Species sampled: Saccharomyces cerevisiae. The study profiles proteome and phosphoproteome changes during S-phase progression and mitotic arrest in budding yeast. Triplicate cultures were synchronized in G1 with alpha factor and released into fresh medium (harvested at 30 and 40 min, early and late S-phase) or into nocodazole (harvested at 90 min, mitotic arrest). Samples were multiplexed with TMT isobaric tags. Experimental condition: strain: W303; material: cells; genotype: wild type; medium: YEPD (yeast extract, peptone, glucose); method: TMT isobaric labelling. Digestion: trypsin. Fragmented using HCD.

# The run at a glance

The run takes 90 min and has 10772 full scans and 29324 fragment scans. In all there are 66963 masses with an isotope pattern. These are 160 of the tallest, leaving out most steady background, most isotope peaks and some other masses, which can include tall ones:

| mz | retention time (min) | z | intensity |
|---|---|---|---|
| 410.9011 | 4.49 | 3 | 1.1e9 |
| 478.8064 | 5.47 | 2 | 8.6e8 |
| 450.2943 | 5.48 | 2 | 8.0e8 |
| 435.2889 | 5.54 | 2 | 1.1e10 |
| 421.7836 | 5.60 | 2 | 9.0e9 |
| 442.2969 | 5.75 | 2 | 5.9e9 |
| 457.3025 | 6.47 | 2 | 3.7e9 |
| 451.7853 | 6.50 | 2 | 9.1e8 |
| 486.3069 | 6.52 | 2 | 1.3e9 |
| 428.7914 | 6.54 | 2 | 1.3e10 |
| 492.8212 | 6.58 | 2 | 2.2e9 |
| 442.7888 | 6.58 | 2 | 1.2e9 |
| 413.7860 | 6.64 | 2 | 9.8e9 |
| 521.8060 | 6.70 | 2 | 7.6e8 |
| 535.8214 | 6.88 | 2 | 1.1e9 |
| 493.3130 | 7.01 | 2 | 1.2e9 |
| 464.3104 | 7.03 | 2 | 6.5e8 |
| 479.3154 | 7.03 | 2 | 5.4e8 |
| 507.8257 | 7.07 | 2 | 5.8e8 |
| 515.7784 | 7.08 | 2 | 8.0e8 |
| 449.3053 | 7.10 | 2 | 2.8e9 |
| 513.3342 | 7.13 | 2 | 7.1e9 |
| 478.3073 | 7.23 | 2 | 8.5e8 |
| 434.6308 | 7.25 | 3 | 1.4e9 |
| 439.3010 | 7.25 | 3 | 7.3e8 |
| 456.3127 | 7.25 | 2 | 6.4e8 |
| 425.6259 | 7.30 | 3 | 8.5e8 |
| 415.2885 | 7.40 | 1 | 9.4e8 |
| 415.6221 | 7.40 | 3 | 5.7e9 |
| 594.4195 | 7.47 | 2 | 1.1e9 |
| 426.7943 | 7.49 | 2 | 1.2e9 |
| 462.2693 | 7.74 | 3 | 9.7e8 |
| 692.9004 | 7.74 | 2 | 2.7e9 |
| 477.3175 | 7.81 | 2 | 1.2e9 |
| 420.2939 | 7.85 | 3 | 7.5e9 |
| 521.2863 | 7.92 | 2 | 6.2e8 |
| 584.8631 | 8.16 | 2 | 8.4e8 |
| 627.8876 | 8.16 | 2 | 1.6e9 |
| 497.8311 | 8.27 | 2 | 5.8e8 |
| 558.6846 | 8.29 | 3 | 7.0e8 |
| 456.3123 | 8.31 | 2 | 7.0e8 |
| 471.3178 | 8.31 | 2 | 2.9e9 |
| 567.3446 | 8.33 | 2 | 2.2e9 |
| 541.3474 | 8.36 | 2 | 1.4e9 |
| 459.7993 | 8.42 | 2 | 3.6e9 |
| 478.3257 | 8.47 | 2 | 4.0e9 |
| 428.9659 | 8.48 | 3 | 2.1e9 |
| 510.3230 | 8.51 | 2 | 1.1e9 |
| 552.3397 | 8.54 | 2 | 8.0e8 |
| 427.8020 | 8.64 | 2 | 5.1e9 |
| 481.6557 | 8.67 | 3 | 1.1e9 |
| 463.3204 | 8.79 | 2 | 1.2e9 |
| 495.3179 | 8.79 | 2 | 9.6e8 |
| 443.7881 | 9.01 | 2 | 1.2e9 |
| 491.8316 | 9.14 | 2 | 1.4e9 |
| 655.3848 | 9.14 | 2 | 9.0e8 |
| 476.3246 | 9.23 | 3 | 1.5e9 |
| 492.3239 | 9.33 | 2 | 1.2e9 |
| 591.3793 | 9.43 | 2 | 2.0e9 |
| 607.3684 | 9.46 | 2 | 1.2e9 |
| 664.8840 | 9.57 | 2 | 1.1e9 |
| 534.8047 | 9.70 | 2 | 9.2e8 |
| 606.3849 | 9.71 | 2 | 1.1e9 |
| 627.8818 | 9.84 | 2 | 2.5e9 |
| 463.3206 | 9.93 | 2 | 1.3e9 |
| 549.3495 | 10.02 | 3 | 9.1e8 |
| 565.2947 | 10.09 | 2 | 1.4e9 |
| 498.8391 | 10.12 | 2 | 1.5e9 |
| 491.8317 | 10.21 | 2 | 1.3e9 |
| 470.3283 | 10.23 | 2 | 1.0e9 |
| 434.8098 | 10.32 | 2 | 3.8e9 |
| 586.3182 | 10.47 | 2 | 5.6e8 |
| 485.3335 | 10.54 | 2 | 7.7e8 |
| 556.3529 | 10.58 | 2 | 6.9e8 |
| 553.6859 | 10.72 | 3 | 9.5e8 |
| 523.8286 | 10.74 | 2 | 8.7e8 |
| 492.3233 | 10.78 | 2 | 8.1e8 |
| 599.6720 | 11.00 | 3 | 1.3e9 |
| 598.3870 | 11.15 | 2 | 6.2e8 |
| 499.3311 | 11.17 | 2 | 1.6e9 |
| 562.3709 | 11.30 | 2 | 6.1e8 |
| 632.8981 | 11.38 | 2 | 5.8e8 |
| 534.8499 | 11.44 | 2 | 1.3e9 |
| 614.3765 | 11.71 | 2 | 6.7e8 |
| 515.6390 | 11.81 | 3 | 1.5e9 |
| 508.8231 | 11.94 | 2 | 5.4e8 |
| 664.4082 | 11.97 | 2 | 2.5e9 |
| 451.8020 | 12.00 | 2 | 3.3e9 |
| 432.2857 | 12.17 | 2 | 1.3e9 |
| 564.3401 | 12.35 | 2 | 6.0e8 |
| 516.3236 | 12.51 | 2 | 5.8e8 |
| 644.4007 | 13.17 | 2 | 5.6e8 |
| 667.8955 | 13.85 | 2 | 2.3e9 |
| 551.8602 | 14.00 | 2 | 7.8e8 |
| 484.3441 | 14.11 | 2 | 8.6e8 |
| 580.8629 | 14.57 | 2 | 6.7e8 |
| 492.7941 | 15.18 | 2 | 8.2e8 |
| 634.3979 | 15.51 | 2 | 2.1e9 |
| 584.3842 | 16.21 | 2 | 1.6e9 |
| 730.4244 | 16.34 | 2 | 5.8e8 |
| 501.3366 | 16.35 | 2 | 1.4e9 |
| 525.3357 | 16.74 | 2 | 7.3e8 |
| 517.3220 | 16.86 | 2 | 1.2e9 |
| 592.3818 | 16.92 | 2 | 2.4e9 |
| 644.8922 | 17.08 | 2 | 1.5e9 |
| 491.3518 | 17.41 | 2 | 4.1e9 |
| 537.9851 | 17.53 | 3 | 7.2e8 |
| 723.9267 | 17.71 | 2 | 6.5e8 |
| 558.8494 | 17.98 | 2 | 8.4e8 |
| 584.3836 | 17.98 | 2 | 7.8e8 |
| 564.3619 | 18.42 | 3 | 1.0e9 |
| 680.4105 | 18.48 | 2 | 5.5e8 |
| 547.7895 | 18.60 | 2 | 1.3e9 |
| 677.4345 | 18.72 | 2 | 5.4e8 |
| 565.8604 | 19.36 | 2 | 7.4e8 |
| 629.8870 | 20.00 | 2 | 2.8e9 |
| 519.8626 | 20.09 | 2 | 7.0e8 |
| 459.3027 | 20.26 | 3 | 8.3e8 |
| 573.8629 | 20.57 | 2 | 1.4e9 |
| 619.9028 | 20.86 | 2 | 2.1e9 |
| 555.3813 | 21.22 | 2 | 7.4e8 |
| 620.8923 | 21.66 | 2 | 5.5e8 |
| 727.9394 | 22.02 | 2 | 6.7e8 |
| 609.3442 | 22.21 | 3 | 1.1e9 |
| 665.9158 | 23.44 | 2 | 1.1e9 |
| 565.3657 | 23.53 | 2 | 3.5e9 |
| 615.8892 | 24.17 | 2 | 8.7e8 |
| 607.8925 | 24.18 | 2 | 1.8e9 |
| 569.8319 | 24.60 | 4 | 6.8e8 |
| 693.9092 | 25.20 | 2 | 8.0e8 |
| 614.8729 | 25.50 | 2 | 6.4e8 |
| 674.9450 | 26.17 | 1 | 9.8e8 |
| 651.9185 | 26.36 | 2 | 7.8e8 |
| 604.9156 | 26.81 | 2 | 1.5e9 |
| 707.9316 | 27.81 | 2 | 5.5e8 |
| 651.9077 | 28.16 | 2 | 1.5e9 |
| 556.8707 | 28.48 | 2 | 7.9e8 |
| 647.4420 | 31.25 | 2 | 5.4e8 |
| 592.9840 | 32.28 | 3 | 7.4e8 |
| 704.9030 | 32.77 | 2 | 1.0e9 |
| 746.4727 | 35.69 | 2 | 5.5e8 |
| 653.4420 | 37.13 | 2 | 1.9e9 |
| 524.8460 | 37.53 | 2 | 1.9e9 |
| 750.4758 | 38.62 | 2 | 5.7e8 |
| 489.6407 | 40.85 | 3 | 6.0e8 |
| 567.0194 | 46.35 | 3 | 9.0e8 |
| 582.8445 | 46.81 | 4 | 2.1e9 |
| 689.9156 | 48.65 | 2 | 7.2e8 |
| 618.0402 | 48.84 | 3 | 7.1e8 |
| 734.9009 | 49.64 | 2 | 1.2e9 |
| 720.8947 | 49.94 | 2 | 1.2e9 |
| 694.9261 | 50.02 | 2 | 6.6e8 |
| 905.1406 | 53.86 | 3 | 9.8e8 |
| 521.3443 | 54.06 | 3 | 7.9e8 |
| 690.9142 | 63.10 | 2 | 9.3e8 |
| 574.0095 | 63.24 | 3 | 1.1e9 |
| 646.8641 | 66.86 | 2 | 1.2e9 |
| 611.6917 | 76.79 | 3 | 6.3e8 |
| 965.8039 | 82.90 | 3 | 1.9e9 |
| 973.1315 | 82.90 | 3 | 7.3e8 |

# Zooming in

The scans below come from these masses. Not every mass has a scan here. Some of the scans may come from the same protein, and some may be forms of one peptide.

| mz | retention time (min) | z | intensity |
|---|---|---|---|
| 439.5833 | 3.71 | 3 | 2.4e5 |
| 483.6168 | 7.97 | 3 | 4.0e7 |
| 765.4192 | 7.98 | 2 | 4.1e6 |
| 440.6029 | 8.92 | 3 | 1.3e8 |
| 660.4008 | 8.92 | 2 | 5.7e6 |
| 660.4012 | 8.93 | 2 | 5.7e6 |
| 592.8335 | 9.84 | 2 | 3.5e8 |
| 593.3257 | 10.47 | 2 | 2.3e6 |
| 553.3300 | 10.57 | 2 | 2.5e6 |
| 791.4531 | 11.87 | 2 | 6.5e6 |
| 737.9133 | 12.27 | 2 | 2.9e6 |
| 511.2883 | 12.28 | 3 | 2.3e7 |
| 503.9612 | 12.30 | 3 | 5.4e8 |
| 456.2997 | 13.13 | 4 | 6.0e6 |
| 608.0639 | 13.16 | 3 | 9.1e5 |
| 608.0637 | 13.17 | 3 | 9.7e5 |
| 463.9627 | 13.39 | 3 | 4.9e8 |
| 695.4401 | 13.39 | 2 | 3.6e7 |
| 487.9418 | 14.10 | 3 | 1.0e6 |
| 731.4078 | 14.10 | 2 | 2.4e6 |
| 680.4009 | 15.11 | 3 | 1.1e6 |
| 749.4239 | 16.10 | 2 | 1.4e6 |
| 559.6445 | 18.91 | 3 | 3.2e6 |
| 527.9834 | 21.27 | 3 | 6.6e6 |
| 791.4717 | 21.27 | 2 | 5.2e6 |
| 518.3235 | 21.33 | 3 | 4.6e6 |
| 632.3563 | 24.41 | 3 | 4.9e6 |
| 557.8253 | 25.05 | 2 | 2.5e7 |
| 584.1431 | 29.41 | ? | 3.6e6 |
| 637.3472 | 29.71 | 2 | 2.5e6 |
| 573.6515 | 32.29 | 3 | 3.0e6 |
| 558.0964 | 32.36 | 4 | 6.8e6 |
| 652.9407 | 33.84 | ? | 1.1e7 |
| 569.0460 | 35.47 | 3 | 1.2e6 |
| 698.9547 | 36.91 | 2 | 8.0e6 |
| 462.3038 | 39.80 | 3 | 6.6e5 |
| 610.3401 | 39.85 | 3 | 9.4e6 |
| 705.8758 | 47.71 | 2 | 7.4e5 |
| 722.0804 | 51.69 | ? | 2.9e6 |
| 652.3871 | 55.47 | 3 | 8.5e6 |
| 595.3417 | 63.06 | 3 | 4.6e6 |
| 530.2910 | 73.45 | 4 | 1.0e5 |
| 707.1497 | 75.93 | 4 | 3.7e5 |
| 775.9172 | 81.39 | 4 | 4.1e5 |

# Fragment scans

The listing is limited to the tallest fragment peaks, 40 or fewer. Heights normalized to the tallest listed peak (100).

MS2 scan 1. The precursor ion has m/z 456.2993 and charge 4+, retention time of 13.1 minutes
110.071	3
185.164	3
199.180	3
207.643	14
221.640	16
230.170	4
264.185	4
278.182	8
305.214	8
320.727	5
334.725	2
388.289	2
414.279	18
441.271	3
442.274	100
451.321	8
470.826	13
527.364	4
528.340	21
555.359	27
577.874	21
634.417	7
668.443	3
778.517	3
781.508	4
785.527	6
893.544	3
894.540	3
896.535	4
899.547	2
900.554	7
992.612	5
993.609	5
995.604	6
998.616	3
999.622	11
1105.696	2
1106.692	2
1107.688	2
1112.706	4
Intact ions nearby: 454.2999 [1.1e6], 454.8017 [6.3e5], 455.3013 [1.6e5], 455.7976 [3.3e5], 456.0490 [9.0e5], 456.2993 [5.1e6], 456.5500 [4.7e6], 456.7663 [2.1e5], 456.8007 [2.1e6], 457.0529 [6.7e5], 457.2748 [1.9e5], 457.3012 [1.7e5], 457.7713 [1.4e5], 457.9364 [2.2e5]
Plausible peptides:
1) [TMTpro]-HIIVDGK[TMTpro]K[TMTpro] 0.99
Source protein: Glyceraldehyde-3-phosphate dehydrogenase 3 (TDH3, P00359)
Assigned peaks:
110.071: imm. H
221.640: b1++
278.182: b2++
305.214: cleaved tag
334.725: b3++
414.279: a1
441.271: IIVD internal
442.274: b1
451.321: y1
470.826: y3++
527.364: a2
528.340: y4++
555.359: b2
577.874: y5++
634.417: y6++
668.443: b3

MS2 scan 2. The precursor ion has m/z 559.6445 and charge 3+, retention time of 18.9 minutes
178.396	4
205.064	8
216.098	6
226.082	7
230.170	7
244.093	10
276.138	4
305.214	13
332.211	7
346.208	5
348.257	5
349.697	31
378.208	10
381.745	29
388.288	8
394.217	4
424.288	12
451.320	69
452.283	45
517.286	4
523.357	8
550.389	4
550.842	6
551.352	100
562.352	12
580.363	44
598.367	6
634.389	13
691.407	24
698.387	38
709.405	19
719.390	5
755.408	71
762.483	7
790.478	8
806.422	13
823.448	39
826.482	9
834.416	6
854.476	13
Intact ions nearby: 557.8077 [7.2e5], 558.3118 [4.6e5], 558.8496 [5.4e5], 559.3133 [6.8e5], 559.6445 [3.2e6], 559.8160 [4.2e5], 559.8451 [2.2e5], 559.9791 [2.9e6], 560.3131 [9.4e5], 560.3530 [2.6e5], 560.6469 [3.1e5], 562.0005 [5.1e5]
Plausible peptides:
1) [TMTpro]-FVM[Oxidation]GVNEEK[TMTpro] 0.99
Source protein: Glyceraldehyde-3-phosphate dehydrogenase 3 (TDH3, P00359) (or a close relative)
Assigned peaks:
205.064: M[Oxidation]G internal
216.098: NE-CO internal
226.082: NE-H2O internal
244.093: NE internal
305.214: cleaved tag
424.288: a1
451.320: y1
452.283: b1
523.357: a2
551.352: b2
562.352: y2-H2O
580.363: y2
634.389: b3-CH4SO
691.407: b4-CH4SO
698.387: b3
709.405: y3
755.408: b4
790.478: b5-CH4SO
806.422: y4-NH3
823.448: y4
826.482: a5
854.476: b5

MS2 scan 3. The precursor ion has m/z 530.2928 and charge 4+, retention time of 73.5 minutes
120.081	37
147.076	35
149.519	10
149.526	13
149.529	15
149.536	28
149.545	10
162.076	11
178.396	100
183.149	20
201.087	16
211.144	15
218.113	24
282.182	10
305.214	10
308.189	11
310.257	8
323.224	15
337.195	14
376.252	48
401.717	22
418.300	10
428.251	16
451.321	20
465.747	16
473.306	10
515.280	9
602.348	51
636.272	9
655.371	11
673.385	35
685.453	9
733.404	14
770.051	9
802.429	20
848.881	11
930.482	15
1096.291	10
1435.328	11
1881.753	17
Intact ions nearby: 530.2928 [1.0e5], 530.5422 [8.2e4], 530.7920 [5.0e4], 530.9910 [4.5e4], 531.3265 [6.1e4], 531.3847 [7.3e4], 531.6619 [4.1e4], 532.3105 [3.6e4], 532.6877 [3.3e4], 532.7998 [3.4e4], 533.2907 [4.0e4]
Plausible peptides:
1) [TMTpro]-APEAEQVLSAAATFPIAQ 0.99
Source protein: Large ribosomal subunit protein eL13B (RPL13B, P40212) (or a close relative)
Assigned peaks:
120.081: imm. F
147.076: y1
183.149: PI-CO internal
201.087: y2-NH3
211.144: PI internal
218.113: y2
282.182: PIA internal
305.214: cleaved tag
376.252: b1
428.251: y4
473.306: b2
602.348: b3
655.371: b4-H2O
673.385: b4
802.429: b5
930.482: b6

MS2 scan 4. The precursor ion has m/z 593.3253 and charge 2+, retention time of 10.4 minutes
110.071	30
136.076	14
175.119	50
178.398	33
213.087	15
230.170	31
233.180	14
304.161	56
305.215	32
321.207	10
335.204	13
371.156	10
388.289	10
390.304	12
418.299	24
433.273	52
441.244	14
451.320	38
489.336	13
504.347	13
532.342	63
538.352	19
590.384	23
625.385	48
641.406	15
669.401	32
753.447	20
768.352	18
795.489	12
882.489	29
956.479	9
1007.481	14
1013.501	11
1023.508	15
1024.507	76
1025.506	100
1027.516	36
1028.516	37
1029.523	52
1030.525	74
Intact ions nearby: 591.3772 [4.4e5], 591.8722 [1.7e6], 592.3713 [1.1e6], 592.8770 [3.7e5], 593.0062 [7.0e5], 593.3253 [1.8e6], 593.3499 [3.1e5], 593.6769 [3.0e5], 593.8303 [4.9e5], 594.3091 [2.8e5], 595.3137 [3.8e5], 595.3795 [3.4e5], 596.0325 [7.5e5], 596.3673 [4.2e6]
Plausible peptides:
1) [TMTpro]-IATYQ[Deamidated]ER 0.99
Source protein: Glyceraldehyde-3-phosphate dehydrogenase 3 (TDH3, P00359) (or a close relative)
Assigned peaks:
136.076: imm. Y
175.119: y1
304.161: y2
305.215: cleaved tag
390.304: a1
418.299: b1
489.336: b2
590.384: b3
753.447: b4
768.352: y6
882.489: b5

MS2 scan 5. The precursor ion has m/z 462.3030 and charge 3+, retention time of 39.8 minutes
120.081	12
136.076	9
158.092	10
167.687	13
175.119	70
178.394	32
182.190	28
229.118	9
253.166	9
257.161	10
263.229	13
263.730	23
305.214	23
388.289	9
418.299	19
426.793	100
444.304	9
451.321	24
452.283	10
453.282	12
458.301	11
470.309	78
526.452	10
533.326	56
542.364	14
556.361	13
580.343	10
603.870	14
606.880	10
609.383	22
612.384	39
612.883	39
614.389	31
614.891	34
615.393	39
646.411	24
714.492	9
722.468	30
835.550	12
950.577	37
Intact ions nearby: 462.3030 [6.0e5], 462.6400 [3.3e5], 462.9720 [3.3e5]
Plausible peptides:
1) [TMTpro]-LDLLRPVVR 0.99
Source protein: Large ribosomal subunit protein eL13B (RPL13B, P40212) (or a close relative)
Assigned peaks:
158.092: y1-NH3
175.119: y1
229.118: DL internal
257.161: y2-NH3
305.214: cleaved tag
418.299: b1
426.793: y7++
453.282: y4-NH3
458.301: b5++
470.309: y4
533.326: b2
556.361: b7++
609.383: y5-NH3
646.411: b3
722.468: y6-NH3
835.550: y7-NH3
950.577: y8-NH3

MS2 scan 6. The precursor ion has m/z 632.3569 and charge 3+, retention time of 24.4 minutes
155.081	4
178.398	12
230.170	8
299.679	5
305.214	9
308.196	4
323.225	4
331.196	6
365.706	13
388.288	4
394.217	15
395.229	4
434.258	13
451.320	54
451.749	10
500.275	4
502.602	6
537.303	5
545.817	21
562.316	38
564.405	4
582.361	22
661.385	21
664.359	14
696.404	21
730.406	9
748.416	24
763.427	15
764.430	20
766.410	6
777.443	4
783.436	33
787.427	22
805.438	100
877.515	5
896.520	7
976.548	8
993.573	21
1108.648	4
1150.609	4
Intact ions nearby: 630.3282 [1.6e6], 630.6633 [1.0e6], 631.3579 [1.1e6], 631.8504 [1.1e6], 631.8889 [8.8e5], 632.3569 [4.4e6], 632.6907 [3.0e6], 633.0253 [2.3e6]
Plausible peptides:
1) [TMTpro]-EQVSGPPLSNMK[TMTpro] 0.99
Source protein: DNA-binding protein RAP1 (RAP1, P11938)
Assigned peaks:
155.081: GP internal
305.214: cleaved tag
308.196: PPL internal
395.229: PPLS internal
434.258: b1
451.320: y1
537.303: y7-NH3++
545.817: y7++
562.316: b2
582.361: y2
661.385: b3
696.404: y3
730.406: b4-H2O
748.416: b4
766.410: y4-NH3
777.443: a5
783.436: y4
787.427: b5-H2O
805.438: b5
896.520: y5
976.548: y6-NH3
993.573: y6

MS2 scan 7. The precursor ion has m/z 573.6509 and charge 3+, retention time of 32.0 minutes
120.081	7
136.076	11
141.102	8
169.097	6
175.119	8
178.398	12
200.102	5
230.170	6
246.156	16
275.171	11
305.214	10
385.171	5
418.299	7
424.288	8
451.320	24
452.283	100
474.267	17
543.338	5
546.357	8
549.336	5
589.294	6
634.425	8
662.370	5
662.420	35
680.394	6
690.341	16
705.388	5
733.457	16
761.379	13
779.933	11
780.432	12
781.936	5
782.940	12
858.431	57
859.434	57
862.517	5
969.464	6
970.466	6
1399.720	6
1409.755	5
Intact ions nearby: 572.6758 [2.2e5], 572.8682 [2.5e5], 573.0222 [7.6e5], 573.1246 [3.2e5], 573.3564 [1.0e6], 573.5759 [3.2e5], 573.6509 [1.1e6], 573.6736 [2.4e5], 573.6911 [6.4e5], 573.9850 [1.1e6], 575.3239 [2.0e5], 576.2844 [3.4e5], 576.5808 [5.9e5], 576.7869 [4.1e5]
Plausible peptides:
1) [TMTpro]-FPIAQPATDVEAR 0.99
Source protein: Large ribosomal subunit protein eL13B (RPL13B, P40212) (or a close relative)
Assigned peaks:
120.081: imm. F
141.102: PA-CO internal
169.097: PA internal
175.119: y1
200.102: AQ internal
246.156: y2
305.214: cleaved tag
385.171: PATD internal
424.288: a1
452.283: b1
474.267: y4
549.336: b2
589.294: y5
634.425: a3
662.420: b3
690.341: y6
733.457: b4
761.379: y7
858.431: y8
859.434: y8 13C
969.464: y9-NH3
970.466: y9-NH3 13C

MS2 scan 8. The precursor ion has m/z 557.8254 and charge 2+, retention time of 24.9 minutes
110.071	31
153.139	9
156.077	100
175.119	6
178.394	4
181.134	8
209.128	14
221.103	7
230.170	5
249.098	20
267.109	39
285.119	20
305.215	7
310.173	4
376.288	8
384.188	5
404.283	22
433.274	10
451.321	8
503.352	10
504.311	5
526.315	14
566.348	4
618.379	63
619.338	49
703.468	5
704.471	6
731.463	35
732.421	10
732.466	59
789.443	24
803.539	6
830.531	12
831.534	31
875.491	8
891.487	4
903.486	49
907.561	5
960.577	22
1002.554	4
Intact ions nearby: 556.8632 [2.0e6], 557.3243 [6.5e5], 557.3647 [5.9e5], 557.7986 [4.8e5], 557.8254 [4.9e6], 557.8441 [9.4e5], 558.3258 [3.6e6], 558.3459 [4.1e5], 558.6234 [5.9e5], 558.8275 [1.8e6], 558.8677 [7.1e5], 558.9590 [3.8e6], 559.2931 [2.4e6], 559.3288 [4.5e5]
Plausible peptides:
1) [TMTpro]-VVDLVEH 0.99
Source protein: Glyceraldehyde-3-phosphate dehydrogenase 3 (TDH3, P00359) (or a close relative)
Assigned peaks:
110.071: imm. H
156.077: y1
267.109: y2-H2O
285.119: y2
305.215: cleaved tag
376.288: a1
384.188: y3
404.283: b1
503.352: b2
618.379: b3
703.468: a4
731.463: b4
830.531: b5

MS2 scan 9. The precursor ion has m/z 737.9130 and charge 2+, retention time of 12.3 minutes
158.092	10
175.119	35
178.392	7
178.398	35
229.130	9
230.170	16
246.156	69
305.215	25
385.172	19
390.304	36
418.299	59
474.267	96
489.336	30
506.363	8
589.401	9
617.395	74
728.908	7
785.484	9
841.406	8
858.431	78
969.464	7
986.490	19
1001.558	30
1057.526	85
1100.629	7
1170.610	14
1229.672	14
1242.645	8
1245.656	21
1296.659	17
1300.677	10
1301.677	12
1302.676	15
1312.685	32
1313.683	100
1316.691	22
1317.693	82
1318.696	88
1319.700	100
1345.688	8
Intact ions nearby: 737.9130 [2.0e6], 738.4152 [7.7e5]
Against scan 7, this peptide measures about 244.12 Da lighter. Shared peaks include that scan's y1, y2, y4 and y8. Moved by the same mass: scan 7's b3 to 418.299 (b1 here), b4 to 489.336 (b2 here).
Plausible peptides:
1) [TMTpro]-IAQPATDVEAR 0.99
Source protein: Large ribosomal subunit protein eL13B (RPL13B, P40212) (or a close relative)
Assigned peaks:
158.092: y1-NH3
175.119: y1
229.130: y2-NH3
246.156: y2
305.215: cleaved tag
385.172: PATD internal
390.304: a1
418.299: b1
474.267: y4
489.336: b2
589.401: a3
617.395: b3
728.908: prec-H2O++
785.484: b5
841.406: y8-NH3
858.431: y8
969.464: y9-NH3
986.490: y9
1001.558: b7
1057.526: y10
1100.629: b8
1229.672: b9

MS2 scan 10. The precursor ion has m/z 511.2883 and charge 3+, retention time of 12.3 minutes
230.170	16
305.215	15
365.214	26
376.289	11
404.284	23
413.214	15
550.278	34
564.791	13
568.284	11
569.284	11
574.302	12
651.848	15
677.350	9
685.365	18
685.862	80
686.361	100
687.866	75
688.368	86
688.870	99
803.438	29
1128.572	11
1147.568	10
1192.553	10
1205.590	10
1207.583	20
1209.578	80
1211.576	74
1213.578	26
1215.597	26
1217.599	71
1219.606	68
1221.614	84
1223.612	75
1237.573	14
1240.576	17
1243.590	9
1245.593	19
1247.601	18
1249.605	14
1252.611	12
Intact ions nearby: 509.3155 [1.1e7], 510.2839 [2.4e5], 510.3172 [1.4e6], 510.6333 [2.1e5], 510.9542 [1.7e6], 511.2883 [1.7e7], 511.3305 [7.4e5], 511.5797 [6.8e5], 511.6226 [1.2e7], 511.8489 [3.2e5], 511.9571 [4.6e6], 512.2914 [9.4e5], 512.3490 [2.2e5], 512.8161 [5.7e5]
Plausible peptides: no reliable match

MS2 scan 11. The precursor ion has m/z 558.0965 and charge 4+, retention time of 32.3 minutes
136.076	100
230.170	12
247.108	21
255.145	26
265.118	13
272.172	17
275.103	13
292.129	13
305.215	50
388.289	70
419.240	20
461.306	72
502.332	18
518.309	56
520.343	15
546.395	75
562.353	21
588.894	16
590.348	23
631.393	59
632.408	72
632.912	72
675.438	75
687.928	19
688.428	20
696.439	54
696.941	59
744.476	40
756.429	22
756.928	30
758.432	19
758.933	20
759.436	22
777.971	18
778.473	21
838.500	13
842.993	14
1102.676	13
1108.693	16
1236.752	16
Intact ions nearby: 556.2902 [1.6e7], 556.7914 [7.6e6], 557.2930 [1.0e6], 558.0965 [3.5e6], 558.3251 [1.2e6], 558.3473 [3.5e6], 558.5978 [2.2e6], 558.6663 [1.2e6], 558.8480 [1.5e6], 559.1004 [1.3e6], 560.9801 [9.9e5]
Plausible peptides:
1) LK[TMTpro]EYQSK[TMTpro]IIVFPR 0.99
Source protein: Large ribosomal subunit protein eL13B (RPL13B, P40212) (or a close relative)
Assigned peaks:
136.076: imm. Y
255.145: y2-NH3
272.172: y2
292.129: YQ internal
305.215: cleaved tag
419.240: y3
502.332: SK[TMTpro]-H2O internal
518.309: y4
520.343: SK[TMTpro] internal
546.395: b2
562.353: K[TMTpro]E internal
588.894: y7++
631.393: y5
632.408: y8++
632.912: y8++ 13C
675.438: b3
687.928: y9-NH3++
688.428: y9-NH3++ 13C
696.439: y9++
696.941: y9++ 13C
744.476: y6
777.971: y10++
778.473: y10++ 13C
838.500: b4

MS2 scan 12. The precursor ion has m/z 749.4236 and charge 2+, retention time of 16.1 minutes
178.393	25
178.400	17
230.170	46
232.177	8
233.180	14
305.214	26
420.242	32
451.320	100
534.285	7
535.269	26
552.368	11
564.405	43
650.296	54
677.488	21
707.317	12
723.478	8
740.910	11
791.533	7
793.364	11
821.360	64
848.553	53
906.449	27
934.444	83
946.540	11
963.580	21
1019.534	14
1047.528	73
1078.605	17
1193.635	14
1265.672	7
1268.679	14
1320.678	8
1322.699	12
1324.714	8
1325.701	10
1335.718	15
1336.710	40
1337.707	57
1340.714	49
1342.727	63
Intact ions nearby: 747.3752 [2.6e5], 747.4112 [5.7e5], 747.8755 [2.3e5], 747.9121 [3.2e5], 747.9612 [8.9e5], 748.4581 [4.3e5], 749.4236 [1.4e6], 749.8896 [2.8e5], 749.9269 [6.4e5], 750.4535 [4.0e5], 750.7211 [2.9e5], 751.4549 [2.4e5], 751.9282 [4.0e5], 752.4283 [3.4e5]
Plausible peptides:
1) [TMTpro]-DDDGNLIK[TMTpro] 0.99
Source protein: DNA-binding protein RAP1 (RAP1, P11938)
Assigned peaks:
305.214: cleaved tag
420.242: b1
451.320: y1
535.269: b2
564.405: y2
650.296: b3
677.488: y3
707.317: b4
740.910: prec-NH3++
791.533: y4
793.364: a5
821.360: b5
848.553: y5
906.449: a6
934.444: b6
963.580: y6
1019.534: a7
1047.528: b7
1078.605: y7

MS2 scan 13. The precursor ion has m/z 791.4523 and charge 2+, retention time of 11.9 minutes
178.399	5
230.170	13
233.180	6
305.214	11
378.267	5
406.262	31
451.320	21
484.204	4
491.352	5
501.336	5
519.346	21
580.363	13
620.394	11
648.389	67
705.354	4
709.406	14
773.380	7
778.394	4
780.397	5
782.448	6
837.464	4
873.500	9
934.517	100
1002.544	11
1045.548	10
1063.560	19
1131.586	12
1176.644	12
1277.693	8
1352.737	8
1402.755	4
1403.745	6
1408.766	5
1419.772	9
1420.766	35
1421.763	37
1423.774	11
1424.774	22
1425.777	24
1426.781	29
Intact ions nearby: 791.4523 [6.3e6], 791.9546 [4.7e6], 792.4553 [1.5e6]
Plausible peptides:
1) [TMTpro]-TIEPQEEK[TMTpro] 0.99
Source protein: Binder of USO1 and GRH1 protein 1 (BUG1, Q12191)
Assigned peaks:
305.214: cleaved tag
378.267: a1
406.262: b1
451.320: y1
484.204: EPQE internal
491.352: a2
501.336: b2-H2O
519.346: b2
580.363: y2
620.394: a3
648.389: b3
709.406: y3
782.448: prec-H2O++
837.464: y4
873.500: b5
934.517: y5
1002.544: b6
1045.548: y6-H2O
1063.560: y6
1131.586: b7
1176.644: y7

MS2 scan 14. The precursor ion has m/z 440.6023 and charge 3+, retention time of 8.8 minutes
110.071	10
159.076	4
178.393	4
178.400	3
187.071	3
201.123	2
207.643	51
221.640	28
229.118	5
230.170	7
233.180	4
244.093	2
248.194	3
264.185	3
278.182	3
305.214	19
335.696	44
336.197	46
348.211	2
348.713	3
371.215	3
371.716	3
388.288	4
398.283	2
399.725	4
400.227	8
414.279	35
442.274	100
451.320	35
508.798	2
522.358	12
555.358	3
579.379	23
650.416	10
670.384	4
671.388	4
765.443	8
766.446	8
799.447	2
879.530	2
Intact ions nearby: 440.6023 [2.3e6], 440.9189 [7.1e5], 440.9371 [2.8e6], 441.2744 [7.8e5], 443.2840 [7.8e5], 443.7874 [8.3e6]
Plausible peptides:
1) [TMTpro]-HIDAGAK[TMTpro] 0.99
Source protein: Glyceraldehyde-3-phosphate dehydrogenase 3 (TDH3, P00359) (or a close relative)
Assigned peaks:
110.071: imm. H
159.076: DA-CO internal
187.071: DA internal
201.123: ID-CO internal
221.640: b1++
229.118: ID internal
244.093: DAG internal
278.182: b2++
305.214: cleaved tag
335.696: b3++
371.215: b4++
399.725: b5++
414.279: a1
442.274: b1
451.320: y1
522.358: y2
555.358: b2
579.379: y3
650.416: y4
670.384: b3
765.443: y5

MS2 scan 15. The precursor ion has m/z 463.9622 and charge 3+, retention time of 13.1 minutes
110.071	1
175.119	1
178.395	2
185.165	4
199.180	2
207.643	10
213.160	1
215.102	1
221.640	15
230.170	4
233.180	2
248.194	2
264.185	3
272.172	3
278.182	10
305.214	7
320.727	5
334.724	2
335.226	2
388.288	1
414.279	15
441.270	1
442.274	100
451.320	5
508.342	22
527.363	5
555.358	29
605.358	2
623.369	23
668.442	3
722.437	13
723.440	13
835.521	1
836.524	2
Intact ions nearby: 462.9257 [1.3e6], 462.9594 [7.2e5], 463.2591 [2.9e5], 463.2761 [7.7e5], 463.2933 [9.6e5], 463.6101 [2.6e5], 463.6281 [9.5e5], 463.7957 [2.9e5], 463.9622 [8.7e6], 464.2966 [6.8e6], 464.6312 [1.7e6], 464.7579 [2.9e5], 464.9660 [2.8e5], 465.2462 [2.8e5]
Compared with scan 1, the neutral mass is about 432.30 Da lighter. The peaks in common include scan 1's b1, b1++, b2, b2++, b3, b3++ and y1.
Plausible peptides:
1) [TMTpro]-HIIVDGK[TMTpro] 0.99
Source protein: Glyceraldehyde-3-phosphate dehydrogenase 3 (TDH3, P00359)
Assigned peaks:
110.071: imm. H
185.165: IV-CO internal
213.160: IV internal
215.102: VD internal
221.640: b1++
278.182: b2++
305.214: cleaved tag
334.724: b3++
414.279: a1
441.270: IIVD internal
442.274: b1
451.320: y1
508.342: y2
527.363: a2
555.358: b2
605.358: y3-H2O
623.369: y3
668.442: b3
722.437: y4
835.521: y5

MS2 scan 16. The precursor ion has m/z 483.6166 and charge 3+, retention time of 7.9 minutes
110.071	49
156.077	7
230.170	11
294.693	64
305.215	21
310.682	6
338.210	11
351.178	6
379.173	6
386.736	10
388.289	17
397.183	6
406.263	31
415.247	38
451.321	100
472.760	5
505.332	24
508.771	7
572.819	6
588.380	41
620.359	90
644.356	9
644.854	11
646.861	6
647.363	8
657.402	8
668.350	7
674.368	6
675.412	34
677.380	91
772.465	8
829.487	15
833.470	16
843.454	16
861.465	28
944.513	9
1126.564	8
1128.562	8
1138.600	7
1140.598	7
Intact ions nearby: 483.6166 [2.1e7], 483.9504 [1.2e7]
Plausible peptides:
1) [TMTpro]-TVDGPSHK[TMTpro] 0.99
Source protein: Glyceraldehyde-3-phosphate dehydrogenase 3 (TDH3, P00359) (or a close relative)
Assigned peaks:
110.071: imm. H
294.693: y2++
305.215: cleaved tag
338.210: y3++
379.173: GPSH internal
386.736: y4++
406.263: b1
415.247: y5++
451.321: y1
472.760: y6++
505.332: b2
588.380: y2
620.359: b3
657.402: y3-H2O
675.412: y3
677.380: b4
772.465: y4
829.487: y5
833.470: a6
843.454: b6-H2O
861.465: b6
944.513: y6

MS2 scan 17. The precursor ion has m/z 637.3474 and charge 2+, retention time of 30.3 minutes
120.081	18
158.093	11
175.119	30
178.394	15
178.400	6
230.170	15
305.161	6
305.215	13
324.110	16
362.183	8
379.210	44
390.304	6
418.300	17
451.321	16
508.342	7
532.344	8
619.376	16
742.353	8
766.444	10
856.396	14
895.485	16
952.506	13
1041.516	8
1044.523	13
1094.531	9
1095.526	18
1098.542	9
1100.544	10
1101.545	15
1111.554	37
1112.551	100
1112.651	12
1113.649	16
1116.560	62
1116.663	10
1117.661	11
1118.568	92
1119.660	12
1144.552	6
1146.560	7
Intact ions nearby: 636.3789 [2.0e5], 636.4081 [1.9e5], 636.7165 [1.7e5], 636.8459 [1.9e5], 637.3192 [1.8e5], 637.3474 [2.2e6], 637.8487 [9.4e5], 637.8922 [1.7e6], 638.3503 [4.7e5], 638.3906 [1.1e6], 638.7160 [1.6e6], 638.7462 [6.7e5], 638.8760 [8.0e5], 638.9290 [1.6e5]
Plausible peptides:
1) [TMTpro]-LNSFEGFR 0.99
Source protein: Holocytochrome-c1 synthase (CYT2, Q00873)
Assigned peaks:
120.081: imm. F
158.093: y1-NH3
175.119: y1
305.161: y2-NH3
305.215: cleaved tag
362.183: y3-NH3
379.210: y3
390.304: a1
418.300: b1
532.344: b2
619.376: b3
742.353: y6
766.444: b4
856.396: y7
895.485: b5
952.506: b6

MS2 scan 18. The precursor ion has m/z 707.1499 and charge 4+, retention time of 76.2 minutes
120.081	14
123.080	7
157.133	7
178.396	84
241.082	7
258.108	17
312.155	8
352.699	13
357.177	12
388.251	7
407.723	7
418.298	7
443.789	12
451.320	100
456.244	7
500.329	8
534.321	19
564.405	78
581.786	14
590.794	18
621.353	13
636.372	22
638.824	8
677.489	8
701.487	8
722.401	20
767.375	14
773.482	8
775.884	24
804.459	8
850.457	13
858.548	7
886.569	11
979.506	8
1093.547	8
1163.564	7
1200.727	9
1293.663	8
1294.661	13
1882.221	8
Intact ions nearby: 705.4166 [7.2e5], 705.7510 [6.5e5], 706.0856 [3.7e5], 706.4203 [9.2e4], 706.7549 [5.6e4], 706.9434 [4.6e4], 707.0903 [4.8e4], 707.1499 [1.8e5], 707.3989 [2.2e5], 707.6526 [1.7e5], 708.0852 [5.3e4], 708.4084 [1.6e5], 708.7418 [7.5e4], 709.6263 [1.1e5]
Plausible peptides:
1) [TMTpro]-TQSTQENSLQEVVAIDTLLK[TMTpro] 0.99
Source protein: Suppressor of rad53 lethality (SRL3, A7A050)
Assigned peaks:
258.108: QE internal
357.177: QEV internal
451.320: y1
456.244: QEVV internal
534.321: b2
564.405: y2
621.353: b3
677.489: y3
722.401: b4
850.457: b5
979.506: b6
1093.547: b7
1293.663: b9

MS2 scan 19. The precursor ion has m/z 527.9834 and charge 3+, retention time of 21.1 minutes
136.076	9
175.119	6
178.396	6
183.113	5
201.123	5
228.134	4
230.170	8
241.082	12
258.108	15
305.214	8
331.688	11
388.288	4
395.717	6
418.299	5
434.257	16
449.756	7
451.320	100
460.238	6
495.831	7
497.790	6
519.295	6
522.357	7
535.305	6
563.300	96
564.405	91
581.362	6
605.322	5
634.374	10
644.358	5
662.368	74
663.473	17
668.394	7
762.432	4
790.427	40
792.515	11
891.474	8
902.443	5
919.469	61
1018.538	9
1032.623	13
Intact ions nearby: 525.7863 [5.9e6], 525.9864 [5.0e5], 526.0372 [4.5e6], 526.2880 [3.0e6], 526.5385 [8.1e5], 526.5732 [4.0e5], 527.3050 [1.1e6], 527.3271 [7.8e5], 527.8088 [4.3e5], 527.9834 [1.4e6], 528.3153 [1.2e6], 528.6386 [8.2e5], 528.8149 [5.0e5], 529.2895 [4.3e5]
Plausible peptides:
1) [TMTpro]-EEVQEVIK[TMTpro] 0.99
Source protein: Binder of USO1 and GRH1 protein 1 (BUG1, Q12191)
Assigned peaks:
228.134: VQ internal
258.108: QE internal
305.214: cleaved tag
434.257: b1
451.320: y1
535.305: a2
563.300: b2
564.405: y2
634.374: a3
644.358: b3-H2O
662.368: b3
663.473: y3
762.432: a4
790.427: b4
792.515: y4
891.474: a5
902.443: b5-NH3
919.469: b5
1018.538: b6

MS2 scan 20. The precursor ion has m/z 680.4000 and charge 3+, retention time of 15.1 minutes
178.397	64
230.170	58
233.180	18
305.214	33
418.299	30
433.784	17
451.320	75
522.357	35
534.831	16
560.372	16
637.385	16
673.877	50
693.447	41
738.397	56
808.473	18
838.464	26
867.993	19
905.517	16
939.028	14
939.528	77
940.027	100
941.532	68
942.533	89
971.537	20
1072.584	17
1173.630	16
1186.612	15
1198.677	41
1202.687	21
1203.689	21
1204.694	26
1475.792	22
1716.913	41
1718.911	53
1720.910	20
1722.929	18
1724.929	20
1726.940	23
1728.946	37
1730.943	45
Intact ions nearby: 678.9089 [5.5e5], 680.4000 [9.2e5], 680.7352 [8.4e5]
Plausible peptides:
1) [TMTpro]-K[TMTpro]ETTYDEIK[TMTpro] 0.99
Source protein: Glyceraldehyde-3-phosphate dehydrogenase 3 (TDH3, P00359) (or a close relative)
Assigned peaks:
305.214: cleaved tag
433.784: b2++
451.320: y1
534.831: b4++
673.877: b6++
693.447: y3
738.397: b7++
808.473: y4
971.537: y5
1072.584: y6
1173.630: y7
1475.792: b7

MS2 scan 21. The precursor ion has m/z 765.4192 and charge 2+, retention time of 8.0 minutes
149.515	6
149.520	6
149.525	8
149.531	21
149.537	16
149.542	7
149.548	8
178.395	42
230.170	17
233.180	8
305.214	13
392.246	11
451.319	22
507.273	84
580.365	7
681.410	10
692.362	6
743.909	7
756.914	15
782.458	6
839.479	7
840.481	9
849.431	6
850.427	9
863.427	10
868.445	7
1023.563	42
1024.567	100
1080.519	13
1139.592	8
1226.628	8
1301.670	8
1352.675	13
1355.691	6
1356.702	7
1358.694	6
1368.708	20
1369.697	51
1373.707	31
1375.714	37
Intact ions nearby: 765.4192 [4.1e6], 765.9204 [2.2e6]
Plausible peptides:
1) [TMTpro]-SDPSGTTEK[TMTpro] 0.98
Source protein: Binder of USO1 and GRH1 protein 1 (BUG1, Q12191)
Assigned peaks:
305.214: cleaved tag
392.246: b1
451.319: y1
507.273: b2
580.365: y2
681.410: y3
782.458: y4
839.479: y5
849.431: b6
1023.563: y7

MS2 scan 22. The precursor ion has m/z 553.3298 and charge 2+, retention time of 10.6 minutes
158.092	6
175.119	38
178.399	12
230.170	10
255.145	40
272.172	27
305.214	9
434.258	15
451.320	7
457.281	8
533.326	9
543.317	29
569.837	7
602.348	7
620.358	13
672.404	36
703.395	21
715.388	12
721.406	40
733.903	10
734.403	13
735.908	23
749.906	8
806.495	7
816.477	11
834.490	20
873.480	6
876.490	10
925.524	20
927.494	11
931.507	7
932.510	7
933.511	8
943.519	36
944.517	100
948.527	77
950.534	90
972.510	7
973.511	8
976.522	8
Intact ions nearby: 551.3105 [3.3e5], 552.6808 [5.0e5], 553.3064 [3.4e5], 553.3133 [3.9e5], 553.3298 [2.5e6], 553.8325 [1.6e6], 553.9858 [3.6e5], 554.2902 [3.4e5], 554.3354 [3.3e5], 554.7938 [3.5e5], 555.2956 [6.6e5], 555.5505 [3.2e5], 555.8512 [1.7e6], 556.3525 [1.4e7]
Plausible peptides:
1) [TMTpro]-EVSTIPR 0.99
Source protein: Holocytochrome-c1 synthase (CYT2, Q00873)
Assigned peaks:
158.092: y1-NH3
175.119: y1
255.145: y2-NH3
272.172: y2
305.214: cleaved tag
434.258: b1
533.326: b2
602.348: b3-H2O
620.358: b3
672.404: y6
703.395: b4-H2O
721.406: b4
806.495: a5
816.477: b5-H2O
834.490: b5

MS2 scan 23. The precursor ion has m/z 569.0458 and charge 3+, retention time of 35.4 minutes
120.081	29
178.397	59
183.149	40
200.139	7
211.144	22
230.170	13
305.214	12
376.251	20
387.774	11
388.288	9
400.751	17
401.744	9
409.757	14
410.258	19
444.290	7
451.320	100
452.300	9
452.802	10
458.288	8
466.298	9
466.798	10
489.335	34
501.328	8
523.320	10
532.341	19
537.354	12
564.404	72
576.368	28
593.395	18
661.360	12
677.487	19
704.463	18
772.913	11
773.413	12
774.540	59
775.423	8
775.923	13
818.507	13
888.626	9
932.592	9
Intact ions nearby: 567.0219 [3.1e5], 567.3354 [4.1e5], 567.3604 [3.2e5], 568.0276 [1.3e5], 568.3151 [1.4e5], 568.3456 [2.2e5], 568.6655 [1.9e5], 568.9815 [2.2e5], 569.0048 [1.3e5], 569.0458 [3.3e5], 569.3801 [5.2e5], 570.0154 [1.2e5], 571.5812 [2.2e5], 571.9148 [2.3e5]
Plausible peptides:
1) AISK[TMTpro]NLPILK[TMTpro] 0.99
Source protein: Large ribosomal subunit protein eL13B (RPL13B, P40212) (or a close relative)
Assigned peaks:
183.149: LP-CO internal
211.144: LP internal
305.214: cleaved tag
387.774: y4++
400.751: b5-H2O++
409.757: b5++
451.320: y1
466.298: b6++
466.798: b6++ 13C
564.404: y2
677.487: y3
704.463: b4
774.540: y4
818.507: b5

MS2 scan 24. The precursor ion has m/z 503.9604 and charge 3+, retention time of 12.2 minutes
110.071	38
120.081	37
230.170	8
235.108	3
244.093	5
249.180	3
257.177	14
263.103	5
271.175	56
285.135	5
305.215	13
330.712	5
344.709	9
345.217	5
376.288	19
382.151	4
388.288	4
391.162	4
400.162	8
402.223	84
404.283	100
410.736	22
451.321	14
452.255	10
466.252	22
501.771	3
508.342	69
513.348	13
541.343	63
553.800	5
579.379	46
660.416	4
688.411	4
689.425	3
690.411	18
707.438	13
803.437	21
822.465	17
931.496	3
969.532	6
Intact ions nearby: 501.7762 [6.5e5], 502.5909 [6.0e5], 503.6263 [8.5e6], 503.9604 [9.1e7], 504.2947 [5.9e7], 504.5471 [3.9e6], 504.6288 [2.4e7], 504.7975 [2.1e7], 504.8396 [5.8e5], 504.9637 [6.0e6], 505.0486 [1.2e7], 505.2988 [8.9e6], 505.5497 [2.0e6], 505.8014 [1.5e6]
Plausible peptides:
1) [TMTpro]-VHFDQAGK[TMTpro] 0.99
Source protein: Large ribosomal subunit protein eL13B (RPL13B, P40212) (or a close relative)
Assigned peaks:
110.071: imm. H
120.081: imm. F
235.108: FD-CO internal
244.093: DQ internal
263.103: FD internal
271.175: b2++
285.135: HF internal
305.215: cleaved tag
344.709: b3++
376.288: a1
391.162: FDQ internal
400.162: HFD internal
402.223: b4++
404.283: b1
451.321: y1
466.252: b5++
501.771: b6++
508.342: y2
513.348: a2
541.343: b2
553.800: y7++
579.379: y3
660.416: a3
688.411: b3
689.425: y4-H2O
690.411: y4-NH3
707.438: y4
803.437: b4
822.465: y5
931.496: b5
969.532: y6

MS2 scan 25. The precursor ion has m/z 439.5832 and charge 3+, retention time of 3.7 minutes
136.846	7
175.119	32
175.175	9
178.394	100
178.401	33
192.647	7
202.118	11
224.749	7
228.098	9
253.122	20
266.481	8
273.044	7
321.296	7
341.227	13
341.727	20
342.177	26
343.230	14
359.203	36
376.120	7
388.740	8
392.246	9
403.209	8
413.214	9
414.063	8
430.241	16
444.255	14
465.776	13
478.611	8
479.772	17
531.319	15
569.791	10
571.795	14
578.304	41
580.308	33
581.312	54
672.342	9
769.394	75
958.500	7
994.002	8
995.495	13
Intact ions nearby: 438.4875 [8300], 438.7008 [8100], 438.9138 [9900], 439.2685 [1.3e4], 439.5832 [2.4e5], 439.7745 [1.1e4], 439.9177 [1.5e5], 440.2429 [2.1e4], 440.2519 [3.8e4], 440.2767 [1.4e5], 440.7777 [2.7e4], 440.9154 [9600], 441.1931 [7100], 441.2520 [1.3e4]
Plausible peptides:
1) [TMTpro]-SRPNQAPSR 0.95
Source protein: DNA mismatch repair protein MSH6 (MSH6, Q03834)
Assigned peaks:
175.119: y1
342.177: y3-NH3
359.203: y3
392.246: b1
413.214: y4-NH3
430.241: y4
444.255: b5++
479.772: b6++
531.319: b2-NH3
672.342: y6
769.394: y7

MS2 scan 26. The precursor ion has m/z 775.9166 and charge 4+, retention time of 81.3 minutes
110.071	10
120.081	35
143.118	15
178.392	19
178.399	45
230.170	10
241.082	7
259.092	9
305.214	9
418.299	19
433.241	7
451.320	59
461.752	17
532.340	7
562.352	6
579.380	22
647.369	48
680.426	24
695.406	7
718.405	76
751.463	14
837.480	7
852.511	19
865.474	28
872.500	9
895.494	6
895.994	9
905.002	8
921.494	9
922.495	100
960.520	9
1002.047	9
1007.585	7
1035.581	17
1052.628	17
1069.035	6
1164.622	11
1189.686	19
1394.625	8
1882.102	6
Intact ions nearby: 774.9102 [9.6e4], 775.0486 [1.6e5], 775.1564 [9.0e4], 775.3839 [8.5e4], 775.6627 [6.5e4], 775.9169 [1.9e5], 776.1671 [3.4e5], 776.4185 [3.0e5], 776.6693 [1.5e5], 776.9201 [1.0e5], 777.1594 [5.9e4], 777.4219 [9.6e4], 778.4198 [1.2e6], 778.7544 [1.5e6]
Plausible peptides:
1) [TMTpro]-INDAFGIEEGLM[Oxidation]TTVHSLTATQK[TMTpro] 0.99
Source protein: Glyceraldehyde-3-phosphate dehydrogenase 3 (TDH3, P00359)
Assigned peaks:
110.071: imm. H
120.081: imm. F
241.082: EE-H2O internal
259.092: EE internal
305.214: cleaved tag
418.299: b1
451.320: y1
532.340: b2
562.352: y2-NH3
579.380: y2
647.369: b3
680.426: y3
695.406: y10++
718.405: b4
751.463: y4
837.480: a5
852.511: y5
865.474: b5
895.494: y14-H2O++
895.994: y14-NH3++
922.495: b6
1007.585: a7
1035.581: b7
1052.628: y7
1164.622: b8
1189.686: y8

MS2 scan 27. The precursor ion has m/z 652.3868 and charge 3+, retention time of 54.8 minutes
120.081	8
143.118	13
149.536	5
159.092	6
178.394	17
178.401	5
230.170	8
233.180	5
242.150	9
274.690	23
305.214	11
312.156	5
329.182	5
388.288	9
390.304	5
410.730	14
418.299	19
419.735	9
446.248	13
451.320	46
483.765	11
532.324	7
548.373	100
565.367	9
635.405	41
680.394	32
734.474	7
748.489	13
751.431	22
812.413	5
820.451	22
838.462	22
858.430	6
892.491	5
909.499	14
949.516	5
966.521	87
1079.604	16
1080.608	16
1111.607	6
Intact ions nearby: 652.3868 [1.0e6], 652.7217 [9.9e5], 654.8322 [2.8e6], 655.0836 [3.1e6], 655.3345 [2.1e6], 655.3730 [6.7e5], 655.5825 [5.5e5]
Plausible peptides:
1) [TMTpro]-IFDASAGIQLSPK[TMTpro] 0.99
Source protein: Glyceraldehyde-3-phosphate dehydrogenase 3 (TDH3, P00359) (or a close relative)
Assigned peaks:
120.081: imm. F
242.150: IQ internal
274.690: y2++
305.214: cleaved tag
329.182: QLS internal
390.304: a1
418.299: b1
451.320: y1
548.373: y2
565.367: b2
635.405: y3
680.394: b3
748.489: y4
751.431: b4
820.451: b5-H2O
838.462: b5
909.499: b6
966.521: b7
1079.604: b8
1080.608: b8 13C

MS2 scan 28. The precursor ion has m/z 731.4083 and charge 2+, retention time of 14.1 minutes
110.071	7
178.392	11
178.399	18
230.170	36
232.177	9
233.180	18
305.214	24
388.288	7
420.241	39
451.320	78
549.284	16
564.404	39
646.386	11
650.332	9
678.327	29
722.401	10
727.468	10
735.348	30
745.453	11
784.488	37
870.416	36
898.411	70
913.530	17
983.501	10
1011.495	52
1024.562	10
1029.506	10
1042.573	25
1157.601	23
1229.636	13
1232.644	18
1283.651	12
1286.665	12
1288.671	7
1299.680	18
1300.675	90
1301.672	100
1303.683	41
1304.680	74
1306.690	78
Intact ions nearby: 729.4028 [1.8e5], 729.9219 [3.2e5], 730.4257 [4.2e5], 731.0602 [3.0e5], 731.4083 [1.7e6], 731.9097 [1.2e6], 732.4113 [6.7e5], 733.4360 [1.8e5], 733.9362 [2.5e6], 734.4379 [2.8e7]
Plausible peptides:
1) [TMTpro]-DEEGYLK[TMTpro] 0.99
Source protein: Protein transport protein SEC23 (SEC23, P15303)
Assigned peaks:
305.214: cleaved tag
420.241: b1
451.320: y1
549.284: b2
564.404: y2
650.332: a3
678.327: b3
722.401: prec-H2O++
727.468: y3
735.348: b4
784.488: y4
870.416: a5
898.411: b5
913.530: y5
983.501: a6
1011.495: b6
1024.562: y6-H2O
1042.573: y6

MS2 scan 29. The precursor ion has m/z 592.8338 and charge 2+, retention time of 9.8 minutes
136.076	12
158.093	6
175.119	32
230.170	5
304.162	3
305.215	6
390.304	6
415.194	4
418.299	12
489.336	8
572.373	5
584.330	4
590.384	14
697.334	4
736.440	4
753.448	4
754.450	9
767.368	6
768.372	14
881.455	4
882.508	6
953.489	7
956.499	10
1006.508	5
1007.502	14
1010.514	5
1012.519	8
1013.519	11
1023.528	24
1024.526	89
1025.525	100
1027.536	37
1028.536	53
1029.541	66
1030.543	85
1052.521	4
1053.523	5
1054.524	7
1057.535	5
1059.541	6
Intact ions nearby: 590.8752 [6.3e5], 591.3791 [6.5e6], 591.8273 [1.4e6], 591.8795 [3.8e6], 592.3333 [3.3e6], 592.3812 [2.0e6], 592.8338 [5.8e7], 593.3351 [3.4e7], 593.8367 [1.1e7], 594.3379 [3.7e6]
Compared with scan 4, this peptide measures about 0.98 Da lighter. Shared peaks include scan 4's b1, b2, b3, b4, y1 and y2. Moved by the same mass: scan 4's y6 to 767.368.
Plausible peptides:
1) [TMTpro]-IATYQER 0.99
Source protein: Glyceraldehyde-3-phosphate dehydrogenase 3 (TDH3, P00359) (or a close relative)
Assigned peaks:
136.076: imm. Y
158.093: y1-NH3
175.119: y1
304.162: y2
305.215: cleaved tag
390.304: a1
415.194: y3-NH3
418.299: b1
489.336: b2
572.373: b3-H2O
590.384: b3
753.448: b4
767.368: y6

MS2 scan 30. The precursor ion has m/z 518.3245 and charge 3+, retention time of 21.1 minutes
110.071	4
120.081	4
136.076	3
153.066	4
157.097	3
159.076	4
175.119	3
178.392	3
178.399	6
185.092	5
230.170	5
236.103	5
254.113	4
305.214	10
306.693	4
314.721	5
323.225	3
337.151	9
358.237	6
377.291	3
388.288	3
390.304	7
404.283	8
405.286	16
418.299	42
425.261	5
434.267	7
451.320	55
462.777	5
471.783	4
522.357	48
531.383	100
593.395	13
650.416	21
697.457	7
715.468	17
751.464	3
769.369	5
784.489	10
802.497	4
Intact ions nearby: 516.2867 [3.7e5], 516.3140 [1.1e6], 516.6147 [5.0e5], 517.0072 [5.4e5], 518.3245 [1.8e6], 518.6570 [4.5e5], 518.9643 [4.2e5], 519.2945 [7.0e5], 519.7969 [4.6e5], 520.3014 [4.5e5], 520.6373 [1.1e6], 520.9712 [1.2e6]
Plausible peptides:
1) [TMTpro]-IIPSSTGAAK[TMTpro] 0.99
Source protein: Glyceraldehyde-3-phosphate dehydrogenase 3 (TDH3, P00359) (or a close relative)
Assigned peaks:
157.097: PS-CO internal
159.076: TG internal
185.092: PS internal
305.214: cleaved tag
390.304: a1
418.299: b1
451.320: y1
522.357: y2
531.383: b2
593.395: y3
650.416: y4
697.457: b4-H2O
715.468: b4
751.464: y5
784.489: b5-H2O
802.497: b5

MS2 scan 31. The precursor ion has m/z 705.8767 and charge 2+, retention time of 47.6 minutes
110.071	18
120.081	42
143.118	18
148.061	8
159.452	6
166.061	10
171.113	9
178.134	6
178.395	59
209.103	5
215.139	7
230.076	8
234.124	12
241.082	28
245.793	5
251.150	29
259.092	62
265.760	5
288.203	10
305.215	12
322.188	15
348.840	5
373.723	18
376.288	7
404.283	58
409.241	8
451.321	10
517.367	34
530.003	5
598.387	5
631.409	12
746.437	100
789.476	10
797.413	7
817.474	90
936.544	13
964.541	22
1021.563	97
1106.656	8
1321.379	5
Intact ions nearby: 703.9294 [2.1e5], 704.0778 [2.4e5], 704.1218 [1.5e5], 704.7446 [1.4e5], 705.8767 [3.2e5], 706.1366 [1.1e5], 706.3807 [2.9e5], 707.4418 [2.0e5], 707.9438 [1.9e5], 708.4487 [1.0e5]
Plausible peptides:
1) [TMTpro]-VINDAFGIEE 0.99
Source protein: Glyceraldehyde-3-phosphate dehydrogenase 3 (TDH3, P00359) (or a close relative)
Assigned peaks:
120.081: imm. F
143.118: GI-CO internal
148.061: y1
171.113: GI internal
230.076: ND internal
259.092: y2-H2O
305.215: cleaved tag
376.288: a1
404.283: b1
517.367: b2
631.409: b3
746.437: b4
789.476: a5
817.474: b5
936.544: a6
964.541: b6
1021.563: b7

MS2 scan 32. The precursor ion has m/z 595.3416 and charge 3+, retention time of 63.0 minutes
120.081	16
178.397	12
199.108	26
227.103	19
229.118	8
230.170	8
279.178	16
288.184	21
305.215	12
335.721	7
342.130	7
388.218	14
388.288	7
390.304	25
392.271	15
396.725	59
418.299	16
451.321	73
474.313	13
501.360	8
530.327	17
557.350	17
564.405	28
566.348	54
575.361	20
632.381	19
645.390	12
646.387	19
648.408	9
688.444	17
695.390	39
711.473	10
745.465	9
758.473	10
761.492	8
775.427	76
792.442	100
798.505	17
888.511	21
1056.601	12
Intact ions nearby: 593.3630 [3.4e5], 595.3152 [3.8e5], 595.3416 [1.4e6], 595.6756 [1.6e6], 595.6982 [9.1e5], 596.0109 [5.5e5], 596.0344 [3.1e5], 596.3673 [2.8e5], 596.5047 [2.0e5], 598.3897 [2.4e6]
Plausible peptides: none found

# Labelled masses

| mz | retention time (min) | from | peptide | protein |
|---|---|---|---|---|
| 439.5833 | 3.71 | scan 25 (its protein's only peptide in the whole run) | [TMTpro]-SRPNQAPSR | MSH6 (rests on one peptide) |
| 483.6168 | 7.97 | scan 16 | [TMTpro]-TVDGPSHK[TMTpro] | TDH3 (or a close relative) |
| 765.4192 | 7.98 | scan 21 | [TMTpro]-SDPSGTTEK[TMTpro] | BUG1 |
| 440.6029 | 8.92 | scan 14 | [TMTpro]-HIDAGAK[TMTpro] | TDH3 (or a close relative) |
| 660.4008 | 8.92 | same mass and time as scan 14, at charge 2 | [TMTpro]-HIDAGAK[TMTpro] | TDH3 (or a close relative) |
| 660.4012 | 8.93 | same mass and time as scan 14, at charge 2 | [TMTpro]-HIDAGAK[TMTpro] | TDH3 (or a close relative) |
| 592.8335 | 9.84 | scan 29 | [TMTpro]-IATYQER | TDH3 (or a close relative) |
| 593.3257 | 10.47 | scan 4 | [TMTpro]-IATYQ[Deamidated]ER | TDH3 (or a close relative) |
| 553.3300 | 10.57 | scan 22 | [TMTpro]-EVSTIPR | CYT2 |
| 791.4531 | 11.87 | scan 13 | [TMTpro]-TIEPQEEK[TMTpro] | BUG1 |
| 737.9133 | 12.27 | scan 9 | [TMTpro]-IAQPATDVEAR | RPL13B (or a close relative) |
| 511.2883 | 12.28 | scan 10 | no label | - |
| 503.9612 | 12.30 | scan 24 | [TMTpro]-VHFDQAGK[TMTpro] | RPL13B (or a close relative) |
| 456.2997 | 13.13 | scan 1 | [TMTpro]-HIIVDGK[TMTpro]K[TMTpro] | TDH3 |
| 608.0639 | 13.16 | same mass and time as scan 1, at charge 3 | [TMTpro]-HIIVDGK[TMTpro]K[TMTpro] | TDH3 |
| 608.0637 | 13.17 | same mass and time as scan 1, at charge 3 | [TMTpro]-HIIVDGK[TMTpro]K[TMTpro] | TDH3 |
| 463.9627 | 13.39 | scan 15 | [TMTpro]-HIIVDGK[TMTpro] | TDH3 |
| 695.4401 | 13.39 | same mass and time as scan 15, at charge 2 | [TMTpro]-HIIVDGK[TMTpro] | TDH3 |
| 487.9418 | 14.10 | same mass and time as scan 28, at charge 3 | [TMTpro]-DEEGYLK[TMTpro] | SEC23 |
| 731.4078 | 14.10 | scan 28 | [TMTpro]-DEEGYLK[TMTpro] | SEC23 |
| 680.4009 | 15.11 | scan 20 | [TMTpro]-K[TMTpro]ETTYDEIK[TMTpro] | TDH3 (or a close relative) |
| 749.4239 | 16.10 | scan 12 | [TMTpro]-DDDGNLIK[TMTpro] | RAP1 |
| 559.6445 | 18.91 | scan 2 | [TMTpro]-FVM[Oxidation]GVNEEK[TMTpro] | TDH3 (or a close relative) |
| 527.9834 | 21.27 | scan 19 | [TMTpro]-EEVQEVIK[TMTpro] | BUG1 |
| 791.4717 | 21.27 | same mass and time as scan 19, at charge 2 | [TMTpro]-EEVQEVIK[TMTpro] | BUG1 |
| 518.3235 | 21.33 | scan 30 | [TMTpro]-IIPSSTGAAK[TMTpro] | TDH3 (or a close relative) |
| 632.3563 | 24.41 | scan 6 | [TMTpro]-EQVSGPPLSNMK[TMTpro] | RAP1 |
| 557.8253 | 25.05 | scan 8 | [TMTpro]-VVDLVEH | TDH3 (or a close relative) |
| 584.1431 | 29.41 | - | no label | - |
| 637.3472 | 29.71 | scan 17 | [TMTpro]-LNSFEGFR | CYT2 |
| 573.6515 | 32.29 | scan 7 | [TMTpro]-FPIAQPATDVEAR | RPL13B (or a close relative) |
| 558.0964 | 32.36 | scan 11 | LK[TMTpro]EYQSK[TMTpro]IIVFPR | RPL13B (or a close relative) |
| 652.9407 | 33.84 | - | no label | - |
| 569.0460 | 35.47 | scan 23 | AISK[TMTpro]NLPILK[TMTpro] | RPL13B (or a close relative) |
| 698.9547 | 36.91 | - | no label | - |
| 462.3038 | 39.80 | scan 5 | [TMTpro]-LDLLRPVVR | RPL13B (or a close relative) |
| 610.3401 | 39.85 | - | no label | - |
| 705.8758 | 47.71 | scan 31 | [TMTpro]-VINDAFGIEE | TDH3 (or a close relative) |
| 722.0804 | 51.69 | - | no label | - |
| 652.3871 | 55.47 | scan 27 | [TMTpro]-IFDASAGIQLSPK[TMTpro] | TDH3 (or a close relative) |
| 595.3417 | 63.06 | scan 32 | no label | - |
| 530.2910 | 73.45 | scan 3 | [TMTpro]-APEAEQVLSAAATFPIAQ | RPL13B (or a close relative) |
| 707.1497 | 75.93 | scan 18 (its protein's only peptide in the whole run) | [TMTpro]-TQSTQENSLQEVVAIDTLLK[TMTpro] | SRL3 (rests on one peptide) |
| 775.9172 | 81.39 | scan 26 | [TMTpro]-INDAFGIEEGLM[Oxidation]TTVHSLTATQK[TMTpro] | TDH3 |

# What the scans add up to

- Scans 1, 2, 4, 8, 14, 15, 16, 20, 26, 27, 29, 30 and 31: 12 peptides of Glyceraldehyde-3-phosphate dehydrogenase 3 (TDH3, P00359). These scans cover residues 64-78, 109-115, 129-137, 161-192, 204-213, 249-257, 292-304 and 322-328 of its 332 residues. 9 of the peptides could also come from a close relative.
- Scans 3, 5, 7, 9, 11, 23 and 24: 7 peptides of Large ribosomal subunit protein eL13B (RPL13B, P40212). These scans cover residues 2-11, 24-31, 51-59, 116-128 and 132-157 of its 199 residues. Each could also come from a close relative.
- Scans 6 and 12: 2 peptides of DNA-binding protein RAP1 (RAP1, P11938). These scans cover residues 119-130 and 430-437 of its 827 residues.
- Scans 13, 19 and 21: 3 peptides of Binder of USO1 and GRH1 protein 1 (BUG1, Q12191). These scans cover residues 97-105, 128-135 and 148-155 of its 341 residues.
- Scans 17 and 22: 2 peptides of Holocytochrome-c1 synthase (CYT2, Q00873). These scans cover residues 65-71 and 208-215 of its 224 residues.